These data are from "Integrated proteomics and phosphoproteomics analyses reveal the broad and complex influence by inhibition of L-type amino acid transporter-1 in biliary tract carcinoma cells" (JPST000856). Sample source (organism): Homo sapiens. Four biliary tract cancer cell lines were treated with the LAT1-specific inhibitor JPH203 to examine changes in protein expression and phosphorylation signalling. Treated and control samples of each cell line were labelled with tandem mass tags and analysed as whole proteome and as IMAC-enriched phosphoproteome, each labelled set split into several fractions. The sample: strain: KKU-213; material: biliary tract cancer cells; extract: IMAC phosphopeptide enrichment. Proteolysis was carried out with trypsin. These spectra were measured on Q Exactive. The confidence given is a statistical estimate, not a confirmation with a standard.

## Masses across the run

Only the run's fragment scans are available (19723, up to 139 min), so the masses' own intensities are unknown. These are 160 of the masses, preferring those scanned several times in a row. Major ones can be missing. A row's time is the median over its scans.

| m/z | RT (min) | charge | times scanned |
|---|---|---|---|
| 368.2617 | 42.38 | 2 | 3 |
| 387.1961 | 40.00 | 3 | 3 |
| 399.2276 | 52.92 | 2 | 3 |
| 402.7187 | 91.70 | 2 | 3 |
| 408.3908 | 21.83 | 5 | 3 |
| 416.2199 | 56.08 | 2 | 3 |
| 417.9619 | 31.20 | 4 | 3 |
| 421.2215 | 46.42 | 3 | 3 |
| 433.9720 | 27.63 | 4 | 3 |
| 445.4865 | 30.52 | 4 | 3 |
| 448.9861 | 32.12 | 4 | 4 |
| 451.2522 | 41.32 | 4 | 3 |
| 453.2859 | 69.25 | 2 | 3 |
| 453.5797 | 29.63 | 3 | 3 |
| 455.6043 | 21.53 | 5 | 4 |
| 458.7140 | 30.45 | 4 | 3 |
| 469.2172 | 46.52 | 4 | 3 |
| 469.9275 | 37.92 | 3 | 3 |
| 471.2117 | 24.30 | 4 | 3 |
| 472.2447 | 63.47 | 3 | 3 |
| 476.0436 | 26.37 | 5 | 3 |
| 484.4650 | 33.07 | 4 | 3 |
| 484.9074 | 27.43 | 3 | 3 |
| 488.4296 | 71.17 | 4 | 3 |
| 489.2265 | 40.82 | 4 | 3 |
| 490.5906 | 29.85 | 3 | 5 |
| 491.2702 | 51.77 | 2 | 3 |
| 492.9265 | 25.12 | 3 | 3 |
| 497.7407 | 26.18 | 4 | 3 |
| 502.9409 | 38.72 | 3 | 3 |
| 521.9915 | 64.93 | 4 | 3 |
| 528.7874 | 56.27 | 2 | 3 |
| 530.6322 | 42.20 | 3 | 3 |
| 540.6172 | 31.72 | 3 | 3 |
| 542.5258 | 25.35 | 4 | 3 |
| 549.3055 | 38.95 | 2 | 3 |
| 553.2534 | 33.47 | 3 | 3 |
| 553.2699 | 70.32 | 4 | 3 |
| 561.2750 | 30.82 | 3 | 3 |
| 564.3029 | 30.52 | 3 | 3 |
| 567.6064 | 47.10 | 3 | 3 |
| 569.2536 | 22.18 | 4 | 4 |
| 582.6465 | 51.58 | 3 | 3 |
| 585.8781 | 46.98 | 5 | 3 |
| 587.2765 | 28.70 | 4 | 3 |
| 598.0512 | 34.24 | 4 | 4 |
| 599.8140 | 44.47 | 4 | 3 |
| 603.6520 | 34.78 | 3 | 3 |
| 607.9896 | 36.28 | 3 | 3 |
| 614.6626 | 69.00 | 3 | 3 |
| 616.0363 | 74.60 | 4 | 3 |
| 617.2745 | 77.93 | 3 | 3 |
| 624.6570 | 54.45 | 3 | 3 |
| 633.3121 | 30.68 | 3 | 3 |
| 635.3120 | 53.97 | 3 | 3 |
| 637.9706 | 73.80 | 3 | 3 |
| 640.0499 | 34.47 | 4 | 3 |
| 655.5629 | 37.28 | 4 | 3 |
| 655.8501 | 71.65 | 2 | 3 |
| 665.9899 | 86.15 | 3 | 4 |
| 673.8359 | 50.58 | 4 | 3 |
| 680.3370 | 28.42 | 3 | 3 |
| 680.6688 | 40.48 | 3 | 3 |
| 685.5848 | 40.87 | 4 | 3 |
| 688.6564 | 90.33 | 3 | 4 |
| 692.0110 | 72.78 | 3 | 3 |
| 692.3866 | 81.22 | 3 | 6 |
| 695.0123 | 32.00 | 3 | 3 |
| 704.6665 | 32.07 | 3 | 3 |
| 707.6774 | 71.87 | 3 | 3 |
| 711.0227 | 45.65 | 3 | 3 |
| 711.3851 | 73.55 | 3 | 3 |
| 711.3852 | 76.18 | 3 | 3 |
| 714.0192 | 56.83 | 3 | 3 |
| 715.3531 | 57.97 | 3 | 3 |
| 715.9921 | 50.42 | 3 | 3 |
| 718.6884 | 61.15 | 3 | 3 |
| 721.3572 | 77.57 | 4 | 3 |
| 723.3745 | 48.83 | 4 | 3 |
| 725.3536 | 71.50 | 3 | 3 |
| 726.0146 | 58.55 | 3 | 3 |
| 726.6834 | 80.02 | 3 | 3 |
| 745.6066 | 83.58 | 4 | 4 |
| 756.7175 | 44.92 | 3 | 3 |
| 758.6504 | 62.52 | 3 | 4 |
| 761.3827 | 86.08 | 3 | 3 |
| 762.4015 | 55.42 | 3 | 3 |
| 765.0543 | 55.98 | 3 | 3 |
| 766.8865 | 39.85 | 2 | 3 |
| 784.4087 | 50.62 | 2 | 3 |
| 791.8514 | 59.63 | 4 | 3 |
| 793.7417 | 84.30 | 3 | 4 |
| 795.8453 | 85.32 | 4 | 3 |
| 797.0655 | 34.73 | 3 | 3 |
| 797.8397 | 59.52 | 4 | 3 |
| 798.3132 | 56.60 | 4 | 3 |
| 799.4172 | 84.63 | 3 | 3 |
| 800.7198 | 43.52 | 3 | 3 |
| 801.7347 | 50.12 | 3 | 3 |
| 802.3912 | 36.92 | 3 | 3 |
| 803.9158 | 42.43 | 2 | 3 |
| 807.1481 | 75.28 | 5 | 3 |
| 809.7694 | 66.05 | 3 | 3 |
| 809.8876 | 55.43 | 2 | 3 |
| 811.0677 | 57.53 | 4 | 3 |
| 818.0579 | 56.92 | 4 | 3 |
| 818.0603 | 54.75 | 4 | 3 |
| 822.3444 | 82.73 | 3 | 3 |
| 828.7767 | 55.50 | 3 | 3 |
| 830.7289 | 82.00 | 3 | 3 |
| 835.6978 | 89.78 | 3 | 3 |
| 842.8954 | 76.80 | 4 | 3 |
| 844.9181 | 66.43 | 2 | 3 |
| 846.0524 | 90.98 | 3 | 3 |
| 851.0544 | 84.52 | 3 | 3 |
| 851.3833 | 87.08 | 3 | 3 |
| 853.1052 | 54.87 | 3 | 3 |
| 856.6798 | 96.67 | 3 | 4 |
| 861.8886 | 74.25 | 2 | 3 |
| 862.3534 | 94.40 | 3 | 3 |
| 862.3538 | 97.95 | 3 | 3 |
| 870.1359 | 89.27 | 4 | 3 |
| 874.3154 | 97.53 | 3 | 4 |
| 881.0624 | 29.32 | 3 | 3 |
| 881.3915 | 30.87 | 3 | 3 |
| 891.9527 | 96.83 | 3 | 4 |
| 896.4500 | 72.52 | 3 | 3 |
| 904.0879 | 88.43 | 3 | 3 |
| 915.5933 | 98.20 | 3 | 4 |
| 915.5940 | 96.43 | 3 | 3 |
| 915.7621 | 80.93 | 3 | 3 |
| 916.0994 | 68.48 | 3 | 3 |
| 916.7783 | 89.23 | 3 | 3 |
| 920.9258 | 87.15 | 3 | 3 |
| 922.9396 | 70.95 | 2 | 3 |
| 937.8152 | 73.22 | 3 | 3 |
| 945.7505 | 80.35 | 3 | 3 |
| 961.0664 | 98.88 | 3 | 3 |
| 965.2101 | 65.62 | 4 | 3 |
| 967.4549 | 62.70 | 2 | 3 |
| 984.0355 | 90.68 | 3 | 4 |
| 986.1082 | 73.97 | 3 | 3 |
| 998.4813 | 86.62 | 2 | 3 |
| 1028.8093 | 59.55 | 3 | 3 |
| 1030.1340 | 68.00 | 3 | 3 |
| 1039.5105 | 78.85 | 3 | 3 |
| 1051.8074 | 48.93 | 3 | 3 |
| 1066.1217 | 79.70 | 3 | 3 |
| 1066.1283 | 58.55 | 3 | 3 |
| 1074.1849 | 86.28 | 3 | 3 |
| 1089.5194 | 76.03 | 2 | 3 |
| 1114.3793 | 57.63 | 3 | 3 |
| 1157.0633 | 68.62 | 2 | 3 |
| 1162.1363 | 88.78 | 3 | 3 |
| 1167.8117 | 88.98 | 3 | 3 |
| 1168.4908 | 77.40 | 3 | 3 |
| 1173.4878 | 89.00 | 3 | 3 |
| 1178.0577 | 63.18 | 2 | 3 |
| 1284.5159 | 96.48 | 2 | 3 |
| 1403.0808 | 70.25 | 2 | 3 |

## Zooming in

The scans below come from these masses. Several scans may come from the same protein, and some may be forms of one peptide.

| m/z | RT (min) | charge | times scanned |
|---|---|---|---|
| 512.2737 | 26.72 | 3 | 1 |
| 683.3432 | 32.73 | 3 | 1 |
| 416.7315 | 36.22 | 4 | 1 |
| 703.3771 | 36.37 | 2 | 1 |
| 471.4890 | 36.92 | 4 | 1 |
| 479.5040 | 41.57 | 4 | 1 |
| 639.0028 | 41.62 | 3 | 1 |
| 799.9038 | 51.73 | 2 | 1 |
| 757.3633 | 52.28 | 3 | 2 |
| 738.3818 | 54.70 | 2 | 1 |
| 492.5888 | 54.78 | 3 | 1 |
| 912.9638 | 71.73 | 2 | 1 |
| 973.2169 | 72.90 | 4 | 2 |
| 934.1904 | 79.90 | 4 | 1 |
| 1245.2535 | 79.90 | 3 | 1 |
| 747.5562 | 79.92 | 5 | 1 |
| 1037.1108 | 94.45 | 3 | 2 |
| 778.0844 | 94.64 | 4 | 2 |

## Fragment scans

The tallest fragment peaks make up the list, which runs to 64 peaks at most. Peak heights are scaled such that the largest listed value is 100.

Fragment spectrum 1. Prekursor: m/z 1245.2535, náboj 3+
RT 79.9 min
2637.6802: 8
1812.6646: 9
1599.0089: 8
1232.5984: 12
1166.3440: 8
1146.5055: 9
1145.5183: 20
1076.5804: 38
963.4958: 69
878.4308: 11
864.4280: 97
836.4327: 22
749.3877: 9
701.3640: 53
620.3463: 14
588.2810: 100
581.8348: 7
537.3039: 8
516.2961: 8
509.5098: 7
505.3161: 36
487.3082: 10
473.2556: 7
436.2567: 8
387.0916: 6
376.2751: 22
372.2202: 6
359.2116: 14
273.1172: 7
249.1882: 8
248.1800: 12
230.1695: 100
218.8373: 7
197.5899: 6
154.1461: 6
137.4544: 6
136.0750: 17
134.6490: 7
Possible sequences: {"(+229.16)-ENDLYVLPPLQEEEK(+229.16)HS(+79.97)S(+79.97)EEEDEK(+229.16)": 0.99}
Source protein: DNA excision repair protein ERCC-5 (ERCC5, P28715)
Assignments:
376.2751	y1 +K(+229.16)
505.3161	y2 +E
620.3463	y3 +D
749.3877	y4 +E
878.4308	y5 +E
359.2116	b1 +(+229.16)-E
473.2556	b2 +N
588.2810	b3 +D
701.3640	b4 +L
864.4280	b5 +Y
963.4958	b6 +V
1076.5804	b7 +L
487.3082	y2-H2O
836.4327	a5
436.2567	int(PPLQ)
136.0750	Imm-Y
230.1695	tag ion

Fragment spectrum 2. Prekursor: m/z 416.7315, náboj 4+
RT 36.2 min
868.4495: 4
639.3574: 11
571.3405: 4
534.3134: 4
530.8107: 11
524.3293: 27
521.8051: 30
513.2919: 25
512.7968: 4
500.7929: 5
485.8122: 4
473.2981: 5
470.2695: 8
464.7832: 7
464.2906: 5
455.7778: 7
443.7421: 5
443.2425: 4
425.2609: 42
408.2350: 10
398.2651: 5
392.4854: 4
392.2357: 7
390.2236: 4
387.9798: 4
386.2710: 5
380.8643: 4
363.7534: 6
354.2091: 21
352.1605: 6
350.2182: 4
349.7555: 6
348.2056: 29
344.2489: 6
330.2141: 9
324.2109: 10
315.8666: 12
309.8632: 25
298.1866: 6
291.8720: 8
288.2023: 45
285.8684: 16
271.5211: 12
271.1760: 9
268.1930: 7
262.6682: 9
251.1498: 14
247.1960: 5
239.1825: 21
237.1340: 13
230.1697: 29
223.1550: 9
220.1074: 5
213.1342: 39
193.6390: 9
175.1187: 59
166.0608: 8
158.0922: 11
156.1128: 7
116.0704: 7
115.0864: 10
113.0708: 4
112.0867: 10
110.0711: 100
Possible sequences: {"(+229.16)-RK(+229.16)S(+79.97)DDVHLR": 0.99}
Source protein: Lysine-specific demethylase 2B (KDM2B, Q8NHM5)
Assignments:
175.1187	y1 +R
288.2023	y2 +L
425.2609	y3 +H
213.1342	y3 2+
524.3293	y4 +V
262.6682	y4 2+
639.3574	y5 +D
386.2710	b1 +(+229.16)-R
193.6390	b1 2+
380.8643	b5 3+
158.0922	y1-NH3
271.1760	y2-NH3
408.2350	y3-NH3
363.7534	b2-NH3 2+
464.2906	b4-H3PO4 2+
521.8051	b5-H3PO4 2+
571.3405	b6-H3PO4 2+
392.2357	precursor-H3PO4 4+
223.1550	int(HL-CO)
237.1340	int(VH)
251.1498	int(HL)
350.2182	int(VHL)
352.1605	int(DVH)
110.0711	Imm-H
112.0867	Imm-R-NH3
230.1697	tag ion
392.4854	precursor-H3PO4 4+ iso1

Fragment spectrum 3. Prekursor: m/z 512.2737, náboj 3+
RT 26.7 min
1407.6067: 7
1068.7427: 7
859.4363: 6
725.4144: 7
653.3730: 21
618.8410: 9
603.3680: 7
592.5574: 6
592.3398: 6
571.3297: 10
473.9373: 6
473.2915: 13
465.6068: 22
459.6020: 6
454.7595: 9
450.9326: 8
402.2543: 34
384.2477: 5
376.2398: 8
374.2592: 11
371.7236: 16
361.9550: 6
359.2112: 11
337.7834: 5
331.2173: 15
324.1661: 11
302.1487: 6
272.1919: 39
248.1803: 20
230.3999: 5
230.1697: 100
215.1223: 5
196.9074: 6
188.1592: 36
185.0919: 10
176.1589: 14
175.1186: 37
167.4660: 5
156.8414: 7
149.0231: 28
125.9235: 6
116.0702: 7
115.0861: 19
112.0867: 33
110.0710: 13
Possible sequences: unidentified

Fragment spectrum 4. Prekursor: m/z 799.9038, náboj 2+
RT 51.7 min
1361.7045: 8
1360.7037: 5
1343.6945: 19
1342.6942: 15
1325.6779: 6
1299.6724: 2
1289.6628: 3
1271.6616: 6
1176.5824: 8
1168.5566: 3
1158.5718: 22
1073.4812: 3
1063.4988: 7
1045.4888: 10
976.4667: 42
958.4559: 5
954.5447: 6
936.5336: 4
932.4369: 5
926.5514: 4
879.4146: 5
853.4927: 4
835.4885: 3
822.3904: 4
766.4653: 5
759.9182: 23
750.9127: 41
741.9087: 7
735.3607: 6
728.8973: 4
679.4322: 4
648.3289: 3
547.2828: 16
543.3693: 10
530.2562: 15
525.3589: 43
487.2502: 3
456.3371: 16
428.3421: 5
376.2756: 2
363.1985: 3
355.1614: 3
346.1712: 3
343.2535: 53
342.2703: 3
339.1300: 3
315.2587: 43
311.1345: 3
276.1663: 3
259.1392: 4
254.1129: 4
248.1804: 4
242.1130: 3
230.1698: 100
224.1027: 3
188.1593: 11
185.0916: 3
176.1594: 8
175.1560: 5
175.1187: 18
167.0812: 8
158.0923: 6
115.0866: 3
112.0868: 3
Possible sequences: {"(+229.16)-IIS(+79.97)PGSSTPSSTR": 0.99}
Source protein: Regulation of nuclear pre-mRNA domain-containing protein 2 (RPRD2, Q5VT52)
Assignments:
175.1187	y1 +R
276.1663	y2 +T
363.1985	y3 +S
547.2828	y5 +PS
648.3289	y6 +T
735.3607	y7 +S
822.3904	y8 +S
879.4146	y9 +G
976.4667	y10 +P
343.2535	b1 +(+229.16)-I
456.3371	b2 +I
158.0923	y1-NH3
259.1392	y2-NH3
346.1712	y3-NH3
530.2562	y5-NH3
958.4559	y10-H2O
1045.4888	y11-H3PO4
1158.5718	y12-H3PO4
525.3589	b3-H3PO4
679.4322	b5-H3PO4
766.4653	b6-H3PO4
853.4927	b7-H3PO4
954.5447	b8-H3PO4
315.2587	a1
428.3421	a2
750.9127	precursor-H3PO4 2+
167.0812	int(PS-H2O)
185.0916	int(PS)
224.1027	int(PGS-H2O)
242.1130	int(PGS)
112.0868	Imm-R-NH3
230.1698	tag ion

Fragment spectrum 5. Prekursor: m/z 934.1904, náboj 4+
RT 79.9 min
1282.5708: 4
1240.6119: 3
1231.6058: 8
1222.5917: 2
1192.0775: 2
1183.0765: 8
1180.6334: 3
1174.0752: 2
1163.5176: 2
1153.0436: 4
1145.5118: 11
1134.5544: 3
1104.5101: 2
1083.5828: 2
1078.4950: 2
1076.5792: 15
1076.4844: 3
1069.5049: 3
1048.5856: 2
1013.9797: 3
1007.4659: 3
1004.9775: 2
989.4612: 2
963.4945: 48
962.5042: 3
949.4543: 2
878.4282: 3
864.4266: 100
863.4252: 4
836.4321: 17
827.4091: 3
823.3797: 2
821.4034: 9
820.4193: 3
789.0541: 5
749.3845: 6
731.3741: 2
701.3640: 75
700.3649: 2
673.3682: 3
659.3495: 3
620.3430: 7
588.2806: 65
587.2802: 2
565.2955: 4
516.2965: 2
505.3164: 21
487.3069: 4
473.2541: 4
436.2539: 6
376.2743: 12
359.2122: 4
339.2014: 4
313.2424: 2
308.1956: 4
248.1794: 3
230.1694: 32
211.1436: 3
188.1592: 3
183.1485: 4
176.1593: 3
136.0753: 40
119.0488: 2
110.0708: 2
The same neutral mass as scan 1, at another charge and at about the same time. The peaks in common include that scan's b5, b6, b7, y1, y2, y3, y4 and y5.
Possible sequences: {"(+229.16)-ENDLYVLPPLQEEEK(+229.16)HS(+79.97)S(+79.97)EEEDEK(+229.16)": 0.99}
Source protein: DNA excision repair protein ERCC-5 (ERCC5, P28715)
Assignments:
376.2743	y1 +K(+229.16)
505.3164	y2 +E
620.3430	y3 +D
749.3845	y4 +E
878.4282	y5 +E
1007.4659	y6 +E
359.2122	b1 +(+229.16)-E
473.2541	b2 +N
588.2806	b3 +D
701.3640	b4 +L
864.4266	b5 +Y
963.4945	b6 +V
1076.5792	b7 +L
487.3069	y2-H2O
731.3741	y4-H2O
989.4612	y6-H2O
1076.4844	y7-H3PO4
673.3682	a4
836.4321	a5
1048.5856	a7
183.1485	int(LP-CO)
211.1436	int(LP)
308.1956	int(LPP)
339.2014	int(PLQ)
436.2539	int(PPLQ)
565.2955	int(PPLQE)
110.0708	Imm-H
136.0753	Imm-Y
230.1694	tag ion

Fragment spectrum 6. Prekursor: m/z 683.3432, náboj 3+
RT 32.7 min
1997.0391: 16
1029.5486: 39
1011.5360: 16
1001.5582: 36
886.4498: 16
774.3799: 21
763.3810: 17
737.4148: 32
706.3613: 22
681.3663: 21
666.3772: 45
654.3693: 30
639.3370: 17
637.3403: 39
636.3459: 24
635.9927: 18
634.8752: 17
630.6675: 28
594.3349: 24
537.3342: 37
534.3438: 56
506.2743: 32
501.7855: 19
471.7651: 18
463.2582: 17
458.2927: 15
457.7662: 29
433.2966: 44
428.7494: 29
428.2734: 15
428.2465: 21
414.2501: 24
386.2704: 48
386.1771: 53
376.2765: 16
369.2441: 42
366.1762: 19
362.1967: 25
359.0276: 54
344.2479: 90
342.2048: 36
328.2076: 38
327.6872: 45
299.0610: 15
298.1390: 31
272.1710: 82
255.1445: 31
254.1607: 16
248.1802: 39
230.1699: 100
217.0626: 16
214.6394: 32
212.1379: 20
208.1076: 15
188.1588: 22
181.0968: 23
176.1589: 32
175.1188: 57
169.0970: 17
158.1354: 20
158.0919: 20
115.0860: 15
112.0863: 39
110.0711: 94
Possible sequences: {"(+229.16)-RPAEATSSPTS(+79.97)PERPR": 0.95}
Source protein: Multiple myeloma tumor-associated protein 2 (MMTAG2, Q9BU76)
Assignments:
175.1188	y1 +R
272.1710	y2 +P
428.2734	y3 +R
214.6394	y3 2+
654.3693	y5 +PE
327.6872	y5 2+
386.2704	b1 +(+229.16)-R
342.2048	b4 2+ +PAE
428.2465	b6 2+ +AT
471.7651	b7 2+ +S
1029.5486	b8 +S
158.0919	y1-NH3
254.1607	y2-H2O
255.1445	y2-NH3
637.3403	y5-NH3
362.1967	y6-H3PO4 2+
537.3342	b3-NH3
666.3772	b4-NH3
737.4148	b5-NH3
1011.5360	b8-H2O
506.2743	b8-H2O 2+
1001.5582	a8
298.1390	int(PAE)
112.0863	Imm-R-NH3
230.1699	tag ion

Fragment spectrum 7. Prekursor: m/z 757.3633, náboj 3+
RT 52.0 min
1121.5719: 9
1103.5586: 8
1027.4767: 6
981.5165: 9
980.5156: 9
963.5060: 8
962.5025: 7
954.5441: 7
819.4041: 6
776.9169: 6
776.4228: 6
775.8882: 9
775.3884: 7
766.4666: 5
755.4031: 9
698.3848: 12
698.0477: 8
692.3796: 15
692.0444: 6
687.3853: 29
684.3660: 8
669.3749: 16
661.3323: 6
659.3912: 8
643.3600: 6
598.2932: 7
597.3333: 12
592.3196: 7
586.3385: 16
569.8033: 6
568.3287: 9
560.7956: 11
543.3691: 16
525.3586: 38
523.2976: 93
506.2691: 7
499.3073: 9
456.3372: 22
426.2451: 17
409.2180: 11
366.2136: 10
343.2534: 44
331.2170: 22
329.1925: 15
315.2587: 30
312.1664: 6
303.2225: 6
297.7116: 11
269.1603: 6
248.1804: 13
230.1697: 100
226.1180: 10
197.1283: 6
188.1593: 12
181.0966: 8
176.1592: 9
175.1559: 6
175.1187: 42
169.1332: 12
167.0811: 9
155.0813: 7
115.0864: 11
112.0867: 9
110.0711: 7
Possible sequences: {"(+229.16)-IISPGSST(+79.97)PSSTRS(+79.97)PPPGR": 0.35, "(+229.16)-IISPGS(+79.97)STPSSTRS(+79.97)PPPGR": 0.20, "(+229.16)-IIS(+79.97)PGSSTPSSTRS(+79.97)PPPGR": 0.10, "(+229.16)-IISPGSS(+79.97)TPSSTRS(+79.97)PPPGR": 0.10}
Localization is not certain.
Source protein: Regulation of nuclear pre-mRNA domain-containing protein 2 (RPRD2, Q5VT52), if the peptide is right
Assignments for the leading candidate:
175.1187	y1 +R
329.1925	y3 +PG
426.2451	y4 +P
523.2976	y5 +P
343.2534	b1 +(+229.16)-I
456.3372	b2 +I
543.3691	b3 +S
312.1664	y3-NH3
409.2180	y4-NH3
506.2691	y5-NH3
592.3196	y6-H3PO4
560.7956	y11-H3PO4 2+
525.3586	b3-H2O
766.4666	b6-H2O
954.5441	b8-H3PO4
315.2587	a1
155.0813	int(PG)
112.0867	Imm-R-NH3
230.1697	tag ion

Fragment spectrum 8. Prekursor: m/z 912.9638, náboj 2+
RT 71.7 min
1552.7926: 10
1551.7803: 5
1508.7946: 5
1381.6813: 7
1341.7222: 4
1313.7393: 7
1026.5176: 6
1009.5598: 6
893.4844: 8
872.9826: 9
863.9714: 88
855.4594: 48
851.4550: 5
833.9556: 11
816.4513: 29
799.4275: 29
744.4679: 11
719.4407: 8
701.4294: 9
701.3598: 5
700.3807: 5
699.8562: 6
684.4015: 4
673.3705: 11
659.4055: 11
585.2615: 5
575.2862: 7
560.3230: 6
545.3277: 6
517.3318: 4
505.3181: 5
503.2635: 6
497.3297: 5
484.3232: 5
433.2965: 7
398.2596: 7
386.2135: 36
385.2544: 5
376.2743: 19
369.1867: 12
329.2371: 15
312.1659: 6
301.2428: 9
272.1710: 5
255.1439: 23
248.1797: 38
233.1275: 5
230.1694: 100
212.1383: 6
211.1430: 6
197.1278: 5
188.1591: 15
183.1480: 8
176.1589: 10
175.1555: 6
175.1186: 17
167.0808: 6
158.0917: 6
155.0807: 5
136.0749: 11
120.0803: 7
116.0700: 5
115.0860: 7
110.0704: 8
Possible sequences: {"(+229.16)-VS(+79.97)FRDPLVSEGGPR": 0.99}
Source protein: Prickle planar cell polarity protein 3 (PRICKLE3, O43900)
Assignments:
175.1186	y1 +R
272.1710	y2 +P
386.2135	y4 +GG
701.3598	y7 +VSE
1026.5176	y10 +DPL
329.2371	b1 +(+229.16)-V
158.0917	y1-NH3
255.1439	y2-NH3
312.1659	y3-NH3
369.1867	y4-NH3
585.2615	y6-NH3
893.4844	y9-H2O
699.8562	y13-H3PO4 2+
398.2596	b2-H3PO4
545.3277	b3-H3PO4
701.4294	b4-H3PO4
816.4513	b5-H3PO4
1341.7222	b10-H3PO4
301.2428	a1
863.9714	precursor-H3PO4 2+
120.0803	Imm-F
230.1694	tag ion

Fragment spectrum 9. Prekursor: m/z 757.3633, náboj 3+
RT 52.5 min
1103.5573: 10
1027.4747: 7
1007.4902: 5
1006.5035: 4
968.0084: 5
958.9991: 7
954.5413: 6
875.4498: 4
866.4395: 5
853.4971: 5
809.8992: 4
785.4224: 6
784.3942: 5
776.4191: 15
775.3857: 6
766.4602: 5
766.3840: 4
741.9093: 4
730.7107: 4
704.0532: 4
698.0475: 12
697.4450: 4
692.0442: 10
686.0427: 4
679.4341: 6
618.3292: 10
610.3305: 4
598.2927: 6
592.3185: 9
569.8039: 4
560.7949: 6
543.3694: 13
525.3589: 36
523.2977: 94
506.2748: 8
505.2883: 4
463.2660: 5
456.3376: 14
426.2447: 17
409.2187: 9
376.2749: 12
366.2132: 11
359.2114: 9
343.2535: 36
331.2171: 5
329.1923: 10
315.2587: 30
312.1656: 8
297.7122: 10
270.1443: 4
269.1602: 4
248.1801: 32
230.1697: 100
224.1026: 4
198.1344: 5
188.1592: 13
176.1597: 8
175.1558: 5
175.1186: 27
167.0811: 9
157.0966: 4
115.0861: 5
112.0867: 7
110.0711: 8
Possible sequences: {"(+229.16)-IISPGSST(+79.97)PSSTRS(+79.97)PPPGR": 0.25, "(+229.16)-IISPGS(+79.97)STPSSTRS(+79.97)PPPGR": 0.20, "(+229.16)-IISPGSS(+79.97)TPSSTRS(+79.97)PPPGR": 0.15}
Localization is not certain.
Source protein: Regulation of nuclear pre-mRNA domain-containing protein 2 (RPRD2, Q5VT52), if the peptide is right
Assignments for the leading candidate:
175.1186	y1 +R
329.1923	y3 +PG
426.2447	y4 +P
523.2977	y5 +P
343.2535	b1 +(+229.16)-I
456.3376	b2 +I
543.3694	b3 +S
697.4450	b5 +PG
312.1656	y3-NH3
409.2187	y4-NH3
506.2748	y5-NH3
592.3185	y6-H3PO4
560.7949	y11-H3PO4 2+
525.3589	b3-H2O
679.4341	b5-H2O
766.4602	b6-H2O
853.4971	b7-H2O
954.5413	b8-H3PO4
741.9093	b13-H3PO4 2+
315.2587	a1
112.0867	Imm-R-NH3
230.1697	tag ion

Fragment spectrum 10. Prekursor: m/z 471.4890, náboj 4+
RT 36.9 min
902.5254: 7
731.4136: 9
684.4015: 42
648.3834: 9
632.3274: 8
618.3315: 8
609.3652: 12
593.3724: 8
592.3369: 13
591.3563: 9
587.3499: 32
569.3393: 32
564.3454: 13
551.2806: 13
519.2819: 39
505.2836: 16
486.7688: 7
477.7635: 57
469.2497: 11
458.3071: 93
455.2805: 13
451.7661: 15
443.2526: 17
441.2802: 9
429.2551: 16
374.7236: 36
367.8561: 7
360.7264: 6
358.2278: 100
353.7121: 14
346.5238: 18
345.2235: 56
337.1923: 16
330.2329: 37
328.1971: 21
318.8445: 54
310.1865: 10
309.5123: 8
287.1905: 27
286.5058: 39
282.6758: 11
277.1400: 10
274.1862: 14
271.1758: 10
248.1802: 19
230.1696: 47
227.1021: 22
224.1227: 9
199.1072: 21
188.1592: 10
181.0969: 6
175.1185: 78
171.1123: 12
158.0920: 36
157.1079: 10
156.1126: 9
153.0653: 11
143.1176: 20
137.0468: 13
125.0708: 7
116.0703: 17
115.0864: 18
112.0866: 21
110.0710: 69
Possible sequences: {"(+229.16)-GAPHRHS(+79.97)M(+15.99)PELGLR": 0.99}
Source protein: Prickle planar cell polarity protein 3 (PRICKLE3, O43900)
Assignments:
175.1185	y1 +R
345.2235	y3 +GL
458.3071	y4 +L
587.3499	y5 +E
684.4015	y6 +P
287.1905	b1 +(+229.16)-G
358.2278	b2 +A
455.2805	b3 +P
592.3369	b4 +H
374.7236	b5 2+ +R
443.2526	b6 2+ +H
157.1079	y1-H2O
158.0920	y1-NH3
271.1758	y2-NH3
328.1971	y3-NH3
441.2802	y4-NH3
569.3393	y5-H2O
731.4136	b5-NH3
477.7635	b7-H3PO4 2+
551.2806	b8-H3PO4 2+
330.2329	a2
564.3454	a4
143.1176	int(LG-CO)
171.1123	int(LG)
199.1072	int(PE-CO)
227.1021	int(PE)
110.0710	Imm-H
112.0866	Imm-R-NH3
230.1696	tag ion

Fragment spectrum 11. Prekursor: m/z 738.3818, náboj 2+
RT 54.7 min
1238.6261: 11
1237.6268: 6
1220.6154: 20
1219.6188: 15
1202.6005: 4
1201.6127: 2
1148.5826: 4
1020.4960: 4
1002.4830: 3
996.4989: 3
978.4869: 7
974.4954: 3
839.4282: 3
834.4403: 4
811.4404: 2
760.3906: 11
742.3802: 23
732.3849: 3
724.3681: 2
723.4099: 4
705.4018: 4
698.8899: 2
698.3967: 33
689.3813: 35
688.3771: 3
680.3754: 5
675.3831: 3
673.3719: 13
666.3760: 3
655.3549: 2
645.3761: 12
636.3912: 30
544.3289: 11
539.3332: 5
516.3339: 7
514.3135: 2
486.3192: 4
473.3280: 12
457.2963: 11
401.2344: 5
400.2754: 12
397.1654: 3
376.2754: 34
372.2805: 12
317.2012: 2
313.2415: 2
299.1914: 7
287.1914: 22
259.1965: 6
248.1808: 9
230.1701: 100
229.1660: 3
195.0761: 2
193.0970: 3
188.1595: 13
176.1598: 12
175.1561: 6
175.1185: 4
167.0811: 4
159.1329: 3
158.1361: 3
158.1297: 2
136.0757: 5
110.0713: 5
Possible sequences: {"(+229.16)-GLGSES(+79.97)PYK(+229.16)": 0.99}
Source protein: Regulation of nuclear pre-mRNA domain-containing protein 2 (RPRD2, Q5VT52)
Assignments:
376.2754	y1 +K(+229.16)
539.3332	y2 +Y
636.3912	y3 +P
287.1914	b1 +(+229.16)-G
400.2754	b2 +L
457.2963	b3 +G
544.3289	b4 +S
673.3719	b5 +E
655.3549	b5-H2O
259.1965	a1
372.2805	a2
516.3339	a4
645.3761	a5
136.0757	Imm-Y
230.1701	tag ion

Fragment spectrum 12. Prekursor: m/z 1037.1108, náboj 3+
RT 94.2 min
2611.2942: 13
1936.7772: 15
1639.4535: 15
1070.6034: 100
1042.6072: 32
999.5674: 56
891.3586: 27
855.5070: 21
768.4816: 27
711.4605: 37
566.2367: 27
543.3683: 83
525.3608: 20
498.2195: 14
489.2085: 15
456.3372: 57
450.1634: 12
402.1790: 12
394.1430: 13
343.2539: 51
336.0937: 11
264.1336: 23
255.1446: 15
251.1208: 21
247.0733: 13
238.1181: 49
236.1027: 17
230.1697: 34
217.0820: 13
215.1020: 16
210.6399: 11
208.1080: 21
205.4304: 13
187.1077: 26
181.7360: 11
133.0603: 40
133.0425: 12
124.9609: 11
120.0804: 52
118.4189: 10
Possible sequences: {"(+229.16)-LLSPAGSSGAPAS(+79.97)PAC(+57.02)SS(+79.97)PPSSEFMDVN": 0.35, "(+229.16)-LLSPAGSSGAPAS(+79.97)PAC(+57.02)SSPPSS(+79.97)EFMDVN": 0.15, "(+229.16)-LLSPAGSSGAPAS(+79.97)PAC(+57.02)SSPPS(+79.97)SEFMDVN": 0.15, "(+229.16)-LLSPAGSSGAPASPAC(+57.02)SS(+79.97)PPSS(+79.97)EFMDVN": 0.05}
Localization is not certain.
Source protein: Ubiquitin carboxyl-terminal hydrolase 11 (USP11, P51784), if the peptide is right
Assignments for the leading candidate:
133.0603	y1 +N
343.2539	b1 +(+229.16)-L
456.3372	b2 +L
543.3683	b3 +S
711.4605	b5 +PA
768.4816	b6 +G
855.5070	b7 +S
999.5674	b9 +SG
1070.6034	b10 +A
215.1020	y2-NH3
525.3608	b3-H2O
1042.6072	a10
217.0820	int(SE)
247.0733	int(MD)
336.0937	int(PAS(+79.97))
394.1430	int(FMD)
498.2195	int(PPSSE)
120.0804	Imm-F
133.0425	Imm-C(cam)
230.1697	tag ion

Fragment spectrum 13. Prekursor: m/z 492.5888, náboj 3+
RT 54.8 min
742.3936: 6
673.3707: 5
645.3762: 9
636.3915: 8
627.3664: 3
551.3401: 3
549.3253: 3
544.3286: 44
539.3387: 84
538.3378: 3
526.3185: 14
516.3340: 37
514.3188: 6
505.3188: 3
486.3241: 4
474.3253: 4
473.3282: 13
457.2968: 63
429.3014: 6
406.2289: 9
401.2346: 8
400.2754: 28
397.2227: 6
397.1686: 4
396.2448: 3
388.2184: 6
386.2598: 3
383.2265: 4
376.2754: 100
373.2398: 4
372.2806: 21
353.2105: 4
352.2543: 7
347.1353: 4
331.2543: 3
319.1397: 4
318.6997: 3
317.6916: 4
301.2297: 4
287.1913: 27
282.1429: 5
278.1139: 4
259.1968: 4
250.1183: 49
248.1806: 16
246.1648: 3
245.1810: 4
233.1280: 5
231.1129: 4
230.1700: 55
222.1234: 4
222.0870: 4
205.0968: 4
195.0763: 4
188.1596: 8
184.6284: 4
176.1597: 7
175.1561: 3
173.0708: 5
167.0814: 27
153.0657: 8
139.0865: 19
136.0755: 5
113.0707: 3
The same neutral mass as scan 11, in a different charge state and at about the same time. Recurring here: that scan's b1, b2, b3, b4, b5, y1, y2 and y3.
Possible sequences: {"(+229.16)-GLGSES(+79.97)PYK(+229.16)": 0.99}
Source protein: Regulation of nuclear pre-mRNA domain-containing protein 2 (RPRD2, Q5VT52)
Assignments:
376.2754	y1 +K(+229.16)
539.3387	y2 +Y
636.3915	y3 +P
318.6997	y3 2+
287.1913	b1 +(+229.16)-G
400.2754	b2 +L
457.2968	b3 +G
544.3286	b4 +S
673.3707	b5 +E
353.2105	y4-H3PO4 2+
526.3185	b4-H2O
742.3936	b6-H3PO4
259.1968	a1
372.2806	a2
429.3014	a3
516.3340	a4
645.3762	a5
136.0755	Imm-Y
230.1700	tag ion

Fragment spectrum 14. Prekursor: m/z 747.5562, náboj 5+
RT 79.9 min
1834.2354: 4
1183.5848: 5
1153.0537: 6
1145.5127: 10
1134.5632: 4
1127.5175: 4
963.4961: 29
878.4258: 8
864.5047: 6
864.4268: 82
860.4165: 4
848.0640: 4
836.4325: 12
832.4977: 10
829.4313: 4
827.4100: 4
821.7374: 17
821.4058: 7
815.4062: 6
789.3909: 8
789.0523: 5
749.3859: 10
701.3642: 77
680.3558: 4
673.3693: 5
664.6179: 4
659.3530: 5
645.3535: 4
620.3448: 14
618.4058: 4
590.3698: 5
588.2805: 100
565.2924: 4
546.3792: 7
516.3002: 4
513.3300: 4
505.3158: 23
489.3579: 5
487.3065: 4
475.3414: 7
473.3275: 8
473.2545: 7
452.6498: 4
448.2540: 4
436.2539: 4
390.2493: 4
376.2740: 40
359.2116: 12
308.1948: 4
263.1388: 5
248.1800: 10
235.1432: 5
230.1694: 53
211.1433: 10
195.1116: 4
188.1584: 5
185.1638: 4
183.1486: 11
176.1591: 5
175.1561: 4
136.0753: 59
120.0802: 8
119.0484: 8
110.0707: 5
The same neutral mass as scan 1, at another charge and at about the same time. Recurring here: scan 1's b4, b5, b6, y1, y2, y3, y4 and y5.
Possible sequences: {"(+229.16)-ENDLYVLPPLQEEEK(+229.16)HS(+79.97)S(+79.97)EEEDEK(+229.16)": 0.90}
Source protein: DNA excision repair protein ERCC-5 (ERCC5, P28715)
Assignments:
376.2740	y1 +K(+229.16)
505.3158	y2 +E
620.3448	y3 +D
749.3859	y4 +E
878.4258	y5 +E
359.2116	b1 +(+229.16)-E
473.2545	b2 +N
588.2805	b3 +D
701.3642	b4 +L
864.4268	b5 +Y
963.4961	b6 +V
487.3065	y2-H2O
860.4165	y5-H2O
673.3693	a4
836.4325	a5
183.1486	int(LP-CO)
195.1116	int(PP)
211.1433	int(LP)
235.1432	int(YV-CO)
263.1388	int(YV)
308.1948	int(LPP)
436.2539	int(PPLQ)
565.2924	int(PPLQE)
110.0707	Imm-H
136.0753	Imm-Y
230.1694	tag ion

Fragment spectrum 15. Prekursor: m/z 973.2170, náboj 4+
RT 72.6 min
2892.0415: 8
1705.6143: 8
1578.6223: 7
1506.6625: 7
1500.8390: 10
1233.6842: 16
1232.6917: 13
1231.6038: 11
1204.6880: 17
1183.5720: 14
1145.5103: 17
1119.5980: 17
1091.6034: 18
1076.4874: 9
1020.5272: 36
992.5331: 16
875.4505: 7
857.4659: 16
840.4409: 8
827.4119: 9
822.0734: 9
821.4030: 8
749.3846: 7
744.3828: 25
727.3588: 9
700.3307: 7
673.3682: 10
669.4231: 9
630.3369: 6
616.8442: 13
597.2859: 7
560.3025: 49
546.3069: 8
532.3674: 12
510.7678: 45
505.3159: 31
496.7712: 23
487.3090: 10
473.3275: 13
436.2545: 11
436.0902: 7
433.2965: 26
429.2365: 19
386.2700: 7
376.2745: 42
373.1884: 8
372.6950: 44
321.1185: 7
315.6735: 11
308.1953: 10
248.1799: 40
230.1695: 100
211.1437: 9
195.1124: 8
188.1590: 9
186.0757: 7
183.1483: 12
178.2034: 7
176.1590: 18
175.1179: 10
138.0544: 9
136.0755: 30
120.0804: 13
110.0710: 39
Compared with scan 14, this peptide measures about 156.09 Da heavier. The peaks in common include that scan's y1, y2 and y4. Shifted by that mass: that scan's b3 to 744.3828 (b4 here), b4 to 857.4659 (b5 here), b5 to 1020.5272 (b6 here), b6 to 1119.5980 (b7 here).
Possible sequences: {"(+229.16)-RENDLYVLPPLQEEEK(+229.16)HS(+79.97)S(+79.97)EEEDEK(+229.16)": 0.90}
Source protein: DNA excision repair protein ERCC-5 (ERCC5, P28715)
Assignments:
376.2745	y1 +K(+229.16)
505.3159	y2 +E
749.3846	y4 +ED
386.2700	b1 +(+229.16)-R
744.3828	b4 +END
372.6950	b4 2+
857.4659	b5 +L
429.2365	b5 2+
1020.5272	b6 +Y
510.7678	b6 2+
1119.5980	b7 +V
560.3025	b7 2+
1232.6917	b8 +L
616.8442	b8 2+
487.3090	y2-H2O
1076.4874	y7-H3PO4
727.3588	b4-NH3
840.4409	b5-NH3
992.5331	a6
1091.6034	a7
1204.6880	a8
183.1483	int(LP-CO)
195.1124	int(PP)
211.1437	int(LP)
308.1953	int(LPP)
436.2545	int(PPLQ)
597.2859	int(PLQEE)
110.0710	Imm-H
136.0755	Imm-Y
230.1695	tag ion
1233.6842	b8 iso1

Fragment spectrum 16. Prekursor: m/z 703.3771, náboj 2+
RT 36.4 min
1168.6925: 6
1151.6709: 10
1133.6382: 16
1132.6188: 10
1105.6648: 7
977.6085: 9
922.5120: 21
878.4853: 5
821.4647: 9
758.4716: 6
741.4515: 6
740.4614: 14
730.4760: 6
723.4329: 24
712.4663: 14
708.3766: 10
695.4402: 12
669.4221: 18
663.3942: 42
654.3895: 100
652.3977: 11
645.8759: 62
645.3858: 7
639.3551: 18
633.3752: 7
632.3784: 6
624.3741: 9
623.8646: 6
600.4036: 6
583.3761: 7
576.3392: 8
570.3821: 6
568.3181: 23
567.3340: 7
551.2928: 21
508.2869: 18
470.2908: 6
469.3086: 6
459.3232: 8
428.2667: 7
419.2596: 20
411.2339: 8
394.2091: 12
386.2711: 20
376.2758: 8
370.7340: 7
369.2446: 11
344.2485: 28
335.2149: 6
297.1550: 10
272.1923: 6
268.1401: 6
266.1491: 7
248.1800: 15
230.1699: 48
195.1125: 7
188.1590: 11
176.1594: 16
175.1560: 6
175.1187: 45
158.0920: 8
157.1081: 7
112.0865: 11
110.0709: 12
Possible sequences: {"(+229.16)-RTLS(+79.97)APPAQR": 0.99}
Source protein: Prickle planar cell polarity protein 3 (PRICKLE3, O43900)
Assignments:
175.1187	y1 +R
568.3181	y5
639.3551	y6 +A
386.2711	b1 +(+229.16)-R
600.4036	b3 +TL
157.1081	y1-H2O
158.0920	y1-NH3
551.2928	y5-NH3
708.3766	y7-H3PO4
821.4647	y8-H3PO4
411.2339	y8-H3PO4 2+
922.5120	y9-H3PO4
469.3086	b2-H2O
470.2908	b2-NH3
583.3761	b3-NH3
669.4221	b4-H3PO4
740.4614	b5-H3PO4
370.7340	b5-H3PO4 2+
419.2596	b6-H3PO4 2+
567.3340	b9-H3PO4 2+
459.3232	a2
654.3895	precursor-H3PO4 2+
195.1125	int(PP)
266.1491	int(APP)
297.1550	int(PAQ)
394.2091	int(PPAQ)
112.0865	Imm-R-NH3
230.1699	tag ion

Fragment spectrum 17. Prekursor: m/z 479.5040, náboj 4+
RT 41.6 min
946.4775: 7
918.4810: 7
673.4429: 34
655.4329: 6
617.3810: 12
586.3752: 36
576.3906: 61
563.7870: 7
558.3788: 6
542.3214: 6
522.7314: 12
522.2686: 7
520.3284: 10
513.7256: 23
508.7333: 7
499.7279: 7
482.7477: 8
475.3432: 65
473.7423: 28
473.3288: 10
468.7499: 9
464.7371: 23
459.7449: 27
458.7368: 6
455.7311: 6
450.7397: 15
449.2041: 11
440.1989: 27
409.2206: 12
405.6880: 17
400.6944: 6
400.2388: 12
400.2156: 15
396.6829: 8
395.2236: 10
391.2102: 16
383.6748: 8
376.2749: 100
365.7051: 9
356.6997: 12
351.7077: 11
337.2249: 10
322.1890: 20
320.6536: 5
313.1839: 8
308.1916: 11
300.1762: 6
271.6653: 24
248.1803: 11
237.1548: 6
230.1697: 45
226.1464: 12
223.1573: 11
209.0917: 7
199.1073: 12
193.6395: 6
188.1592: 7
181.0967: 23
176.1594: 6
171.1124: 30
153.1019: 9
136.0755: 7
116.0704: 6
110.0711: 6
Possible sequences: {"(+229.16)-RSS(+79.97)TSSEPTPTVK(+229.16)": 0.85, "(+229.16)-RS(+79.97)STSSEPTPTVK(+229.16)": 0.15}
Localization is not certain.
Source protein: Cytospin-A (SPECC1L, Q69YQ0)
Assignments for the leading candidate:
376.2749	y1 +K(+229.16)
475.3432	y2 +V
576.3906	y3 +T
673.4429	y4 +P
337.2249	y4 2+
193.6395	b1 2+ +(+229.16)-R
237.1548	b2 2+ +S
320.6536	b3 2+ +S(+79.97)
522.7314	b7 2+
558.3788	y3-H2O
655.4329	y4-H2O
542.3214	b3-H3PO4
271.6653	b3-H3PO4 2+
322.1890	b4-H3PO4 2+
365.7051	b5-H3PO4 2+
405.6880	b5-H2O 2+
409.2206	b6-H3PO4 2+
449.2041	b6-H2O 2+
946.4775	b7-H3PO4
473.7423	b7-H3PO4 2+
513.7256	b7-H2O 2+
522.2686	b8-H3PO4 2+
171.1124	int(PT-CO)
181.0967	int(PT-H2O)
199.1073	int(PT)
230.1697	tag ion

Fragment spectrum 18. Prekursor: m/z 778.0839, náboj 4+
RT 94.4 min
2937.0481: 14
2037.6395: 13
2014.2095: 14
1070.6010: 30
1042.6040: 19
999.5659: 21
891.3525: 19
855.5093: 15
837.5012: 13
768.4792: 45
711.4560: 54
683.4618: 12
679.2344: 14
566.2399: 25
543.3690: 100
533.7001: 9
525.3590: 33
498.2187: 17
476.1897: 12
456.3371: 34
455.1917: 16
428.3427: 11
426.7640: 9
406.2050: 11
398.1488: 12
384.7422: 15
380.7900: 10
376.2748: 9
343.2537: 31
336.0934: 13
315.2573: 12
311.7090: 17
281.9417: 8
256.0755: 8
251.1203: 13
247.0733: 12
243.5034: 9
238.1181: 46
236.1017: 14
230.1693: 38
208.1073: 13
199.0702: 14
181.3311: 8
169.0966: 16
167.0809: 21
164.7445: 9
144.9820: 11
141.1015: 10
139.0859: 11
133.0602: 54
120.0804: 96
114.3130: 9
Possible sequences: {"(+229.16)-LLSPAGSSGAPAS(+79.97)PAC(+57.02)SS(+79.97)PPSSEFMDVN": 0.30, "(+229.16)-LLSPAGSSGAPAS(+79.97)PAC(+57.02)SSPPS(+79.97)SEFMDVN": 0.15, "(+229.16)-LLSPAGSSGAPAS(+79.97)PAC(+57.02)SSPPSS(+79.97)EFMDVN": 0.10, "(+229.16)-LLSPAGSSGAPASPAC(+57.02)SS(+79.97)PPSS(+79.97)EFMDVN": 0.10}
Localization is not certain.
Source protein: Ubiquitin carboxyl-terminal hydrolase 11 (USP11, P51784), if the peptide is right
Assignments for the leading candidate:
133.0602	y1 +N
343.2537	b1 +(+229.16)-L
456.3371	b2 +L
543.3690	b3 +S
711.4560	b5 +PA
768.4792	b6 +G
855.5093	b7 +S
999.5659	b9 +SG
1070.6010	b10 +A
525.3590	b3-H2O
837.5012	b7-H2O
315.2573	a1
428.3427	a2
683.4618	a5
1042.6040	a10
141.1015	int(PA-CO)
169.0966	int(PA)
247.0733	int(MD)
336.0934	int(PAS(+79.97))
498.2187	int(PPSSE)
120.0804	Imm-F
230.1693	tag ion

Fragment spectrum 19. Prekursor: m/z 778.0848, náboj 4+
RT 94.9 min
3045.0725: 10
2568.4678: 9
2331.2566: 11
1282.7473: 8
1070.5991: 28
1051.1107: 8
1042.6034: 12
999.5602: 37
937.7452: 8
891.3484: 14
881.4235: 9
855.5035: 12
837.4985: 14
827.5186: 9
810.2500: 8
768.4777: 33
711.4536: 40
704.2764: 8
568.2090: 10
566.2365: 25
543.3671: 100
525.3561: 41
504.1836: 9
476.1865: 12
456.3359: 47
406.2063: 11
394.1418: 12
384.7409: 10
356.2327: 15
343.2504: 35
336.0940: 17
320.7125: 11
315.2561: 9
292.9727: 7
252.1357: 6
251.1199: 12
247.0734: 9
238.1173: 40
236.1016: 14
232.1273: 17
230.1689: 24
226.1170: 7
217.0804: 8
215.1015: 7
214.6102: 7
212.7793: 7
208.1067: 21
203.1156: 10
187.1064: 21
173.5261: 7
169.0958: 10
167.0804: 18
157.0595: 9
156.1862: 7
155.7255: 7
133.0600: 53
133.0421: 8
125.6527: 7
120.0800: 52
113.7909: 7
Possible sequences: {"(+229.16)-LLSPAGSSGAPAS(+79.97)PAC(+57.02)SS(+79.97)PPSSEFMDVN": 0.30, "(+229.16)-LLSPAGSSGAPAS(+79.97)PAC(+57.02)SSPPS(+79.97)SEFMDVN": 0.15, "(+229.16)-LLSPAGSSGAPAS(+79.97)PAC(+57.02)SSPPSS(+79.97)EFMDVN": 0.10, "(+229.16)-LLSPAGSSGAPASPAC(+57.02)SS(+79.97)PPS(+79.97)SEFMDVN": 0.05}
Localization is not certain.
Source protein: Ubiquitin carboxyl-terminal hydrolase 11 (USP11, P51784), if the peptide is right
Assignments for the leading candidate:
133.0600	y1 +N
232.1273	y2 +V
343.2504	b1 +(+229.16)-L
456.3359	b2 +L
543.3671	b3 +S
711.4536	b5 +PA
768.4777	b6 +G
855.5035	b7 +S
999.5602	b9 +SG
1070.5991	b10 +A
215.1015	y2-NH3
525.3561	b3-H2O
837.4985	b7-H2O
315.2561	a1
827.5186	a7
1042.6034	a10
169.0958	int(PA)
217.0804	int(SE)
226.1170	int(PAG)
247.0734	int(MD)
336.0940	int(PAS(+79.97))
394.1418	int(FMD)
504.1836	int(PAS(+79.97)PA)
120.0800	Imm-F
133.0421	Imm-C(cam)
230.1689	tag ion

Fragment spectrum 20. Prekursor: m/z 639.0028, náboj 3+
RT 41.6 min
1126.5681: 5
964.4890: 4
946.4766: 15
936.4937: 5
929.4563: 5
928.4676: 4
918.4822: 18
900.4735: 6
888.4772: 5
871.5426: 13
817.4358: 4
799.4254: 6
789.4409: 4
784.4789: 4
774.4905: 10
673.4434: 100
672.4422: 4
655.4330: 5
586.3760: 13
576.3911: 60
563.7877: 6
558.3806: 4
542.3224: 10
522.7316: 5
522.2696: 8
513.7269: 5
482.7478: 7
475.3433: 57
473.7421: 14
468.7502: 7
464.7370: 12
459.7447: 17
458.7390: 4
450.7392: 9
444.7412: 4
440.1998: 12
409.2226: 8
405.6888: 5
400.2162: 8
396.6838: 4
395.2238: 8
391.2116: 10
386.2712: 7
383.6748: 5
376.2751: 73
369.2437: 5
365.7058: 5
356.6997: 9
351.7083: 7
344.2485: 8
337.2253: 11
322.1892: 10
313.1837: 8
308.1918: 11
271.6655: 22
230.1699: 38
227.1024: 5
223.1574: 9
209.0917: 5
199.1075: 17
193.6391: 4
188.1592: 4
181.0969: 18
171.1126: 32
The same neutral mass as scan 17, in a different charge state and at about the same time. Recurring here: scan 17's b1 2+, b7 2+, y1, y2, y3, y4 and y4 2+.
Possible sequences: {"(+229.16)-RSS(+79.97)TSSEPTPTVK(+229.16)": 0.70, "(+229.16)-RS(+79.97)STSSEPTPTVK(+229.16)": 0.25}
Localization is not certain.
Source protein: Cytospin-A (SPECC1L, Q69YQ0)
Assignments for the leading candidate:
376.2751	y1 +K(+229.16)
475.3433	y2 +V
576.3911	y3 +T
673.4434	y4 +P
337.2253	y4 2+
774.4905	y5 +T
871.5426	y6 +P
386.2712	b1 +(+229.16)-R
193.6391	b1 2+
522.7316	b7 2+
558.3806	y3-H2O
655.4330	y4-H2O
542.3224	b3-H3PO4
271.6655	b3-H3PO4 2+
322.1892	b4-H3PO4 2+
365.7058	b5-H3PO4 2+
405.6888	b5-H2O 2+
817.4358	b6-H3PO4
409.2226	b6-H3PO4 2+
946.4766	b7-H3PO4
473.7421	b7-H3PO4 2+
513.7269	b7-H2O 2+
522.2696	b8-H3PO4 2+
171.1126	int(PT-CO)
181.0969	int(PT-H2O)
199.1075	int(PT)
209.0917	int(EP-H2O)
227.1024	int(EP)
230.1699	tag ion

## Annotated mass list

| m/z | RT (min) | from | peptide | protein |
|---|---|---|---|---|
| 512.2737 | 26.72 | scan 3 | unlabelled | - |
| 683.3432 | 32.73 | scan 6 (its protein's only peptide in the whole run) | (+229.16)-RPAEATSSPTS(+79.97)PERPR | MMTAG2 (rests on one peptide) |
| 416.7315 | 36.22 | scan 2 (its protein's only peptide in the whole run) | (+229.16)-RK(+229.16)S(+79.97)DDVHLR | KDM2B (rests on one peptide) |
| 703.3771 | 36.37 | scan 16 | (+229.16)-RTLS(+79.97)APPAQR | PRICKLE3 |
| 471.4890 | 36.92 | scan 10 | (+229.16)-GAPHRHS(+79.97)M(+15.99)PELGLR | PRICKLE3 |
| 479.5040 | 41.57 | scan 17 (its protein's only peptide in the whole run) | (+229.16)-RSS(+79.97)TSSEPTPTVK(+229.16) (site uncertain) | SPECC1L (rests on one peptide) |
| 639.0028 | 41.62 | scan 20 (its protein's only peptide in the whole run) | (+229.16)-RSS(+79.97)TSSEPTPTVK(+229.16) (site uncertain) | SPECC1L (rests on one peptide) |
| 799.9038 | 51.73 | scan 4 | (+229.16)-IIS(+79.97)PGSSTPSSTR | RPRD2 |
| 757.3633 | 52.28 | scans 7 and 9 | (+229.16)-IISPGSST(+79.97)PSSTRS(+79.97)PPPGR (only a guess) | RPRD2, if the peptide is right |
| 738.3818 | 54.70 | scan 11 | (+229.16)-GLGSES(+79.97)PYK(+229.16) | RPRD2 |
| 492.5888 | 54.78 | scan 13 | (+229.16)-GLGSES(+79.97)PYK(+229.16) | RPRD2 |
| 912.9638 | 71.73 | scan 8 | (+229.16)-VS(+79.97)FRDPLVSEGGPR | PRICKLE3 |
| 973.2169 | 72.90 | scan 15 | (+229.16)-RENDLYVLPPLQEEEK(+229.16)HS(+79.97)S(+79.97)EEEDEK(+229.16) | ERCC5 |
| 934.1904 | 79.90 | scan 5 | (+229.16)-ENDLYVLPPLQEEEK(+229.16)HS(+79.97)S(+79.97)EEEDEK(+229.16) | ERCC5 |
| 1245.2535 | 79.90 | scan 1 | (+229.16)-ENDLYVLPPLQEEEK(+229.16)HS(+79.97)S(+79.97)EEEDEK(+229.16) | ERCC5 |
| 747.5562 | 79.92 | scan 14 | (+229.16)-ENDLYVLPPLQEEEK(+229.16)HS(+79.97)S(+79.97)EEEDEK(+229.16) | ERCC5 |
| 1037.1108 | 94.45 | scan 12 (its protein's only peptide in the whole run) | (+229.16)-LLSPAGSSGAPAS(+79.97)PAC(+57.02)SS(+79.97)PPSSEFMDVN (only a guess) | USP11, if the peptide is right (rests on one peptide) |
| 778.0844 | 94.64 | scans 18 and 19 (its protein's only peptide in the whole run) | (+229.16)-LLSPAGSSGAPAS(+79.97)PAC(+57.02)SS(+79.97)PPSSEFMDVN (only a guess) | USP11, if the peptide is right (rests on one peptide) |

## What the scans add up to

- Scans 1, 5, 14 and 15: 2 peptides of DNA excision repair protein ERCC-5 (ERCC5, P28715). These scans cover residues 139-163 of its 1186 residues.
- Scans 4, 11 and 13: 2 peptides of Regulation of nuclear pre-mRNA domain-containing protein 2 (RPRD2, Q5VT52). These scans cover residues 756-768 and 793-801 of its 1461 residues. Scans 7 and 9 may belong here too.
- Scans 8, 10 and 16: 3 peptides of Prickle planar cell polarity protein 3 (PRICKLE3, O43900). These scans cover residues 431-444 and 474-497 of its 615 residues.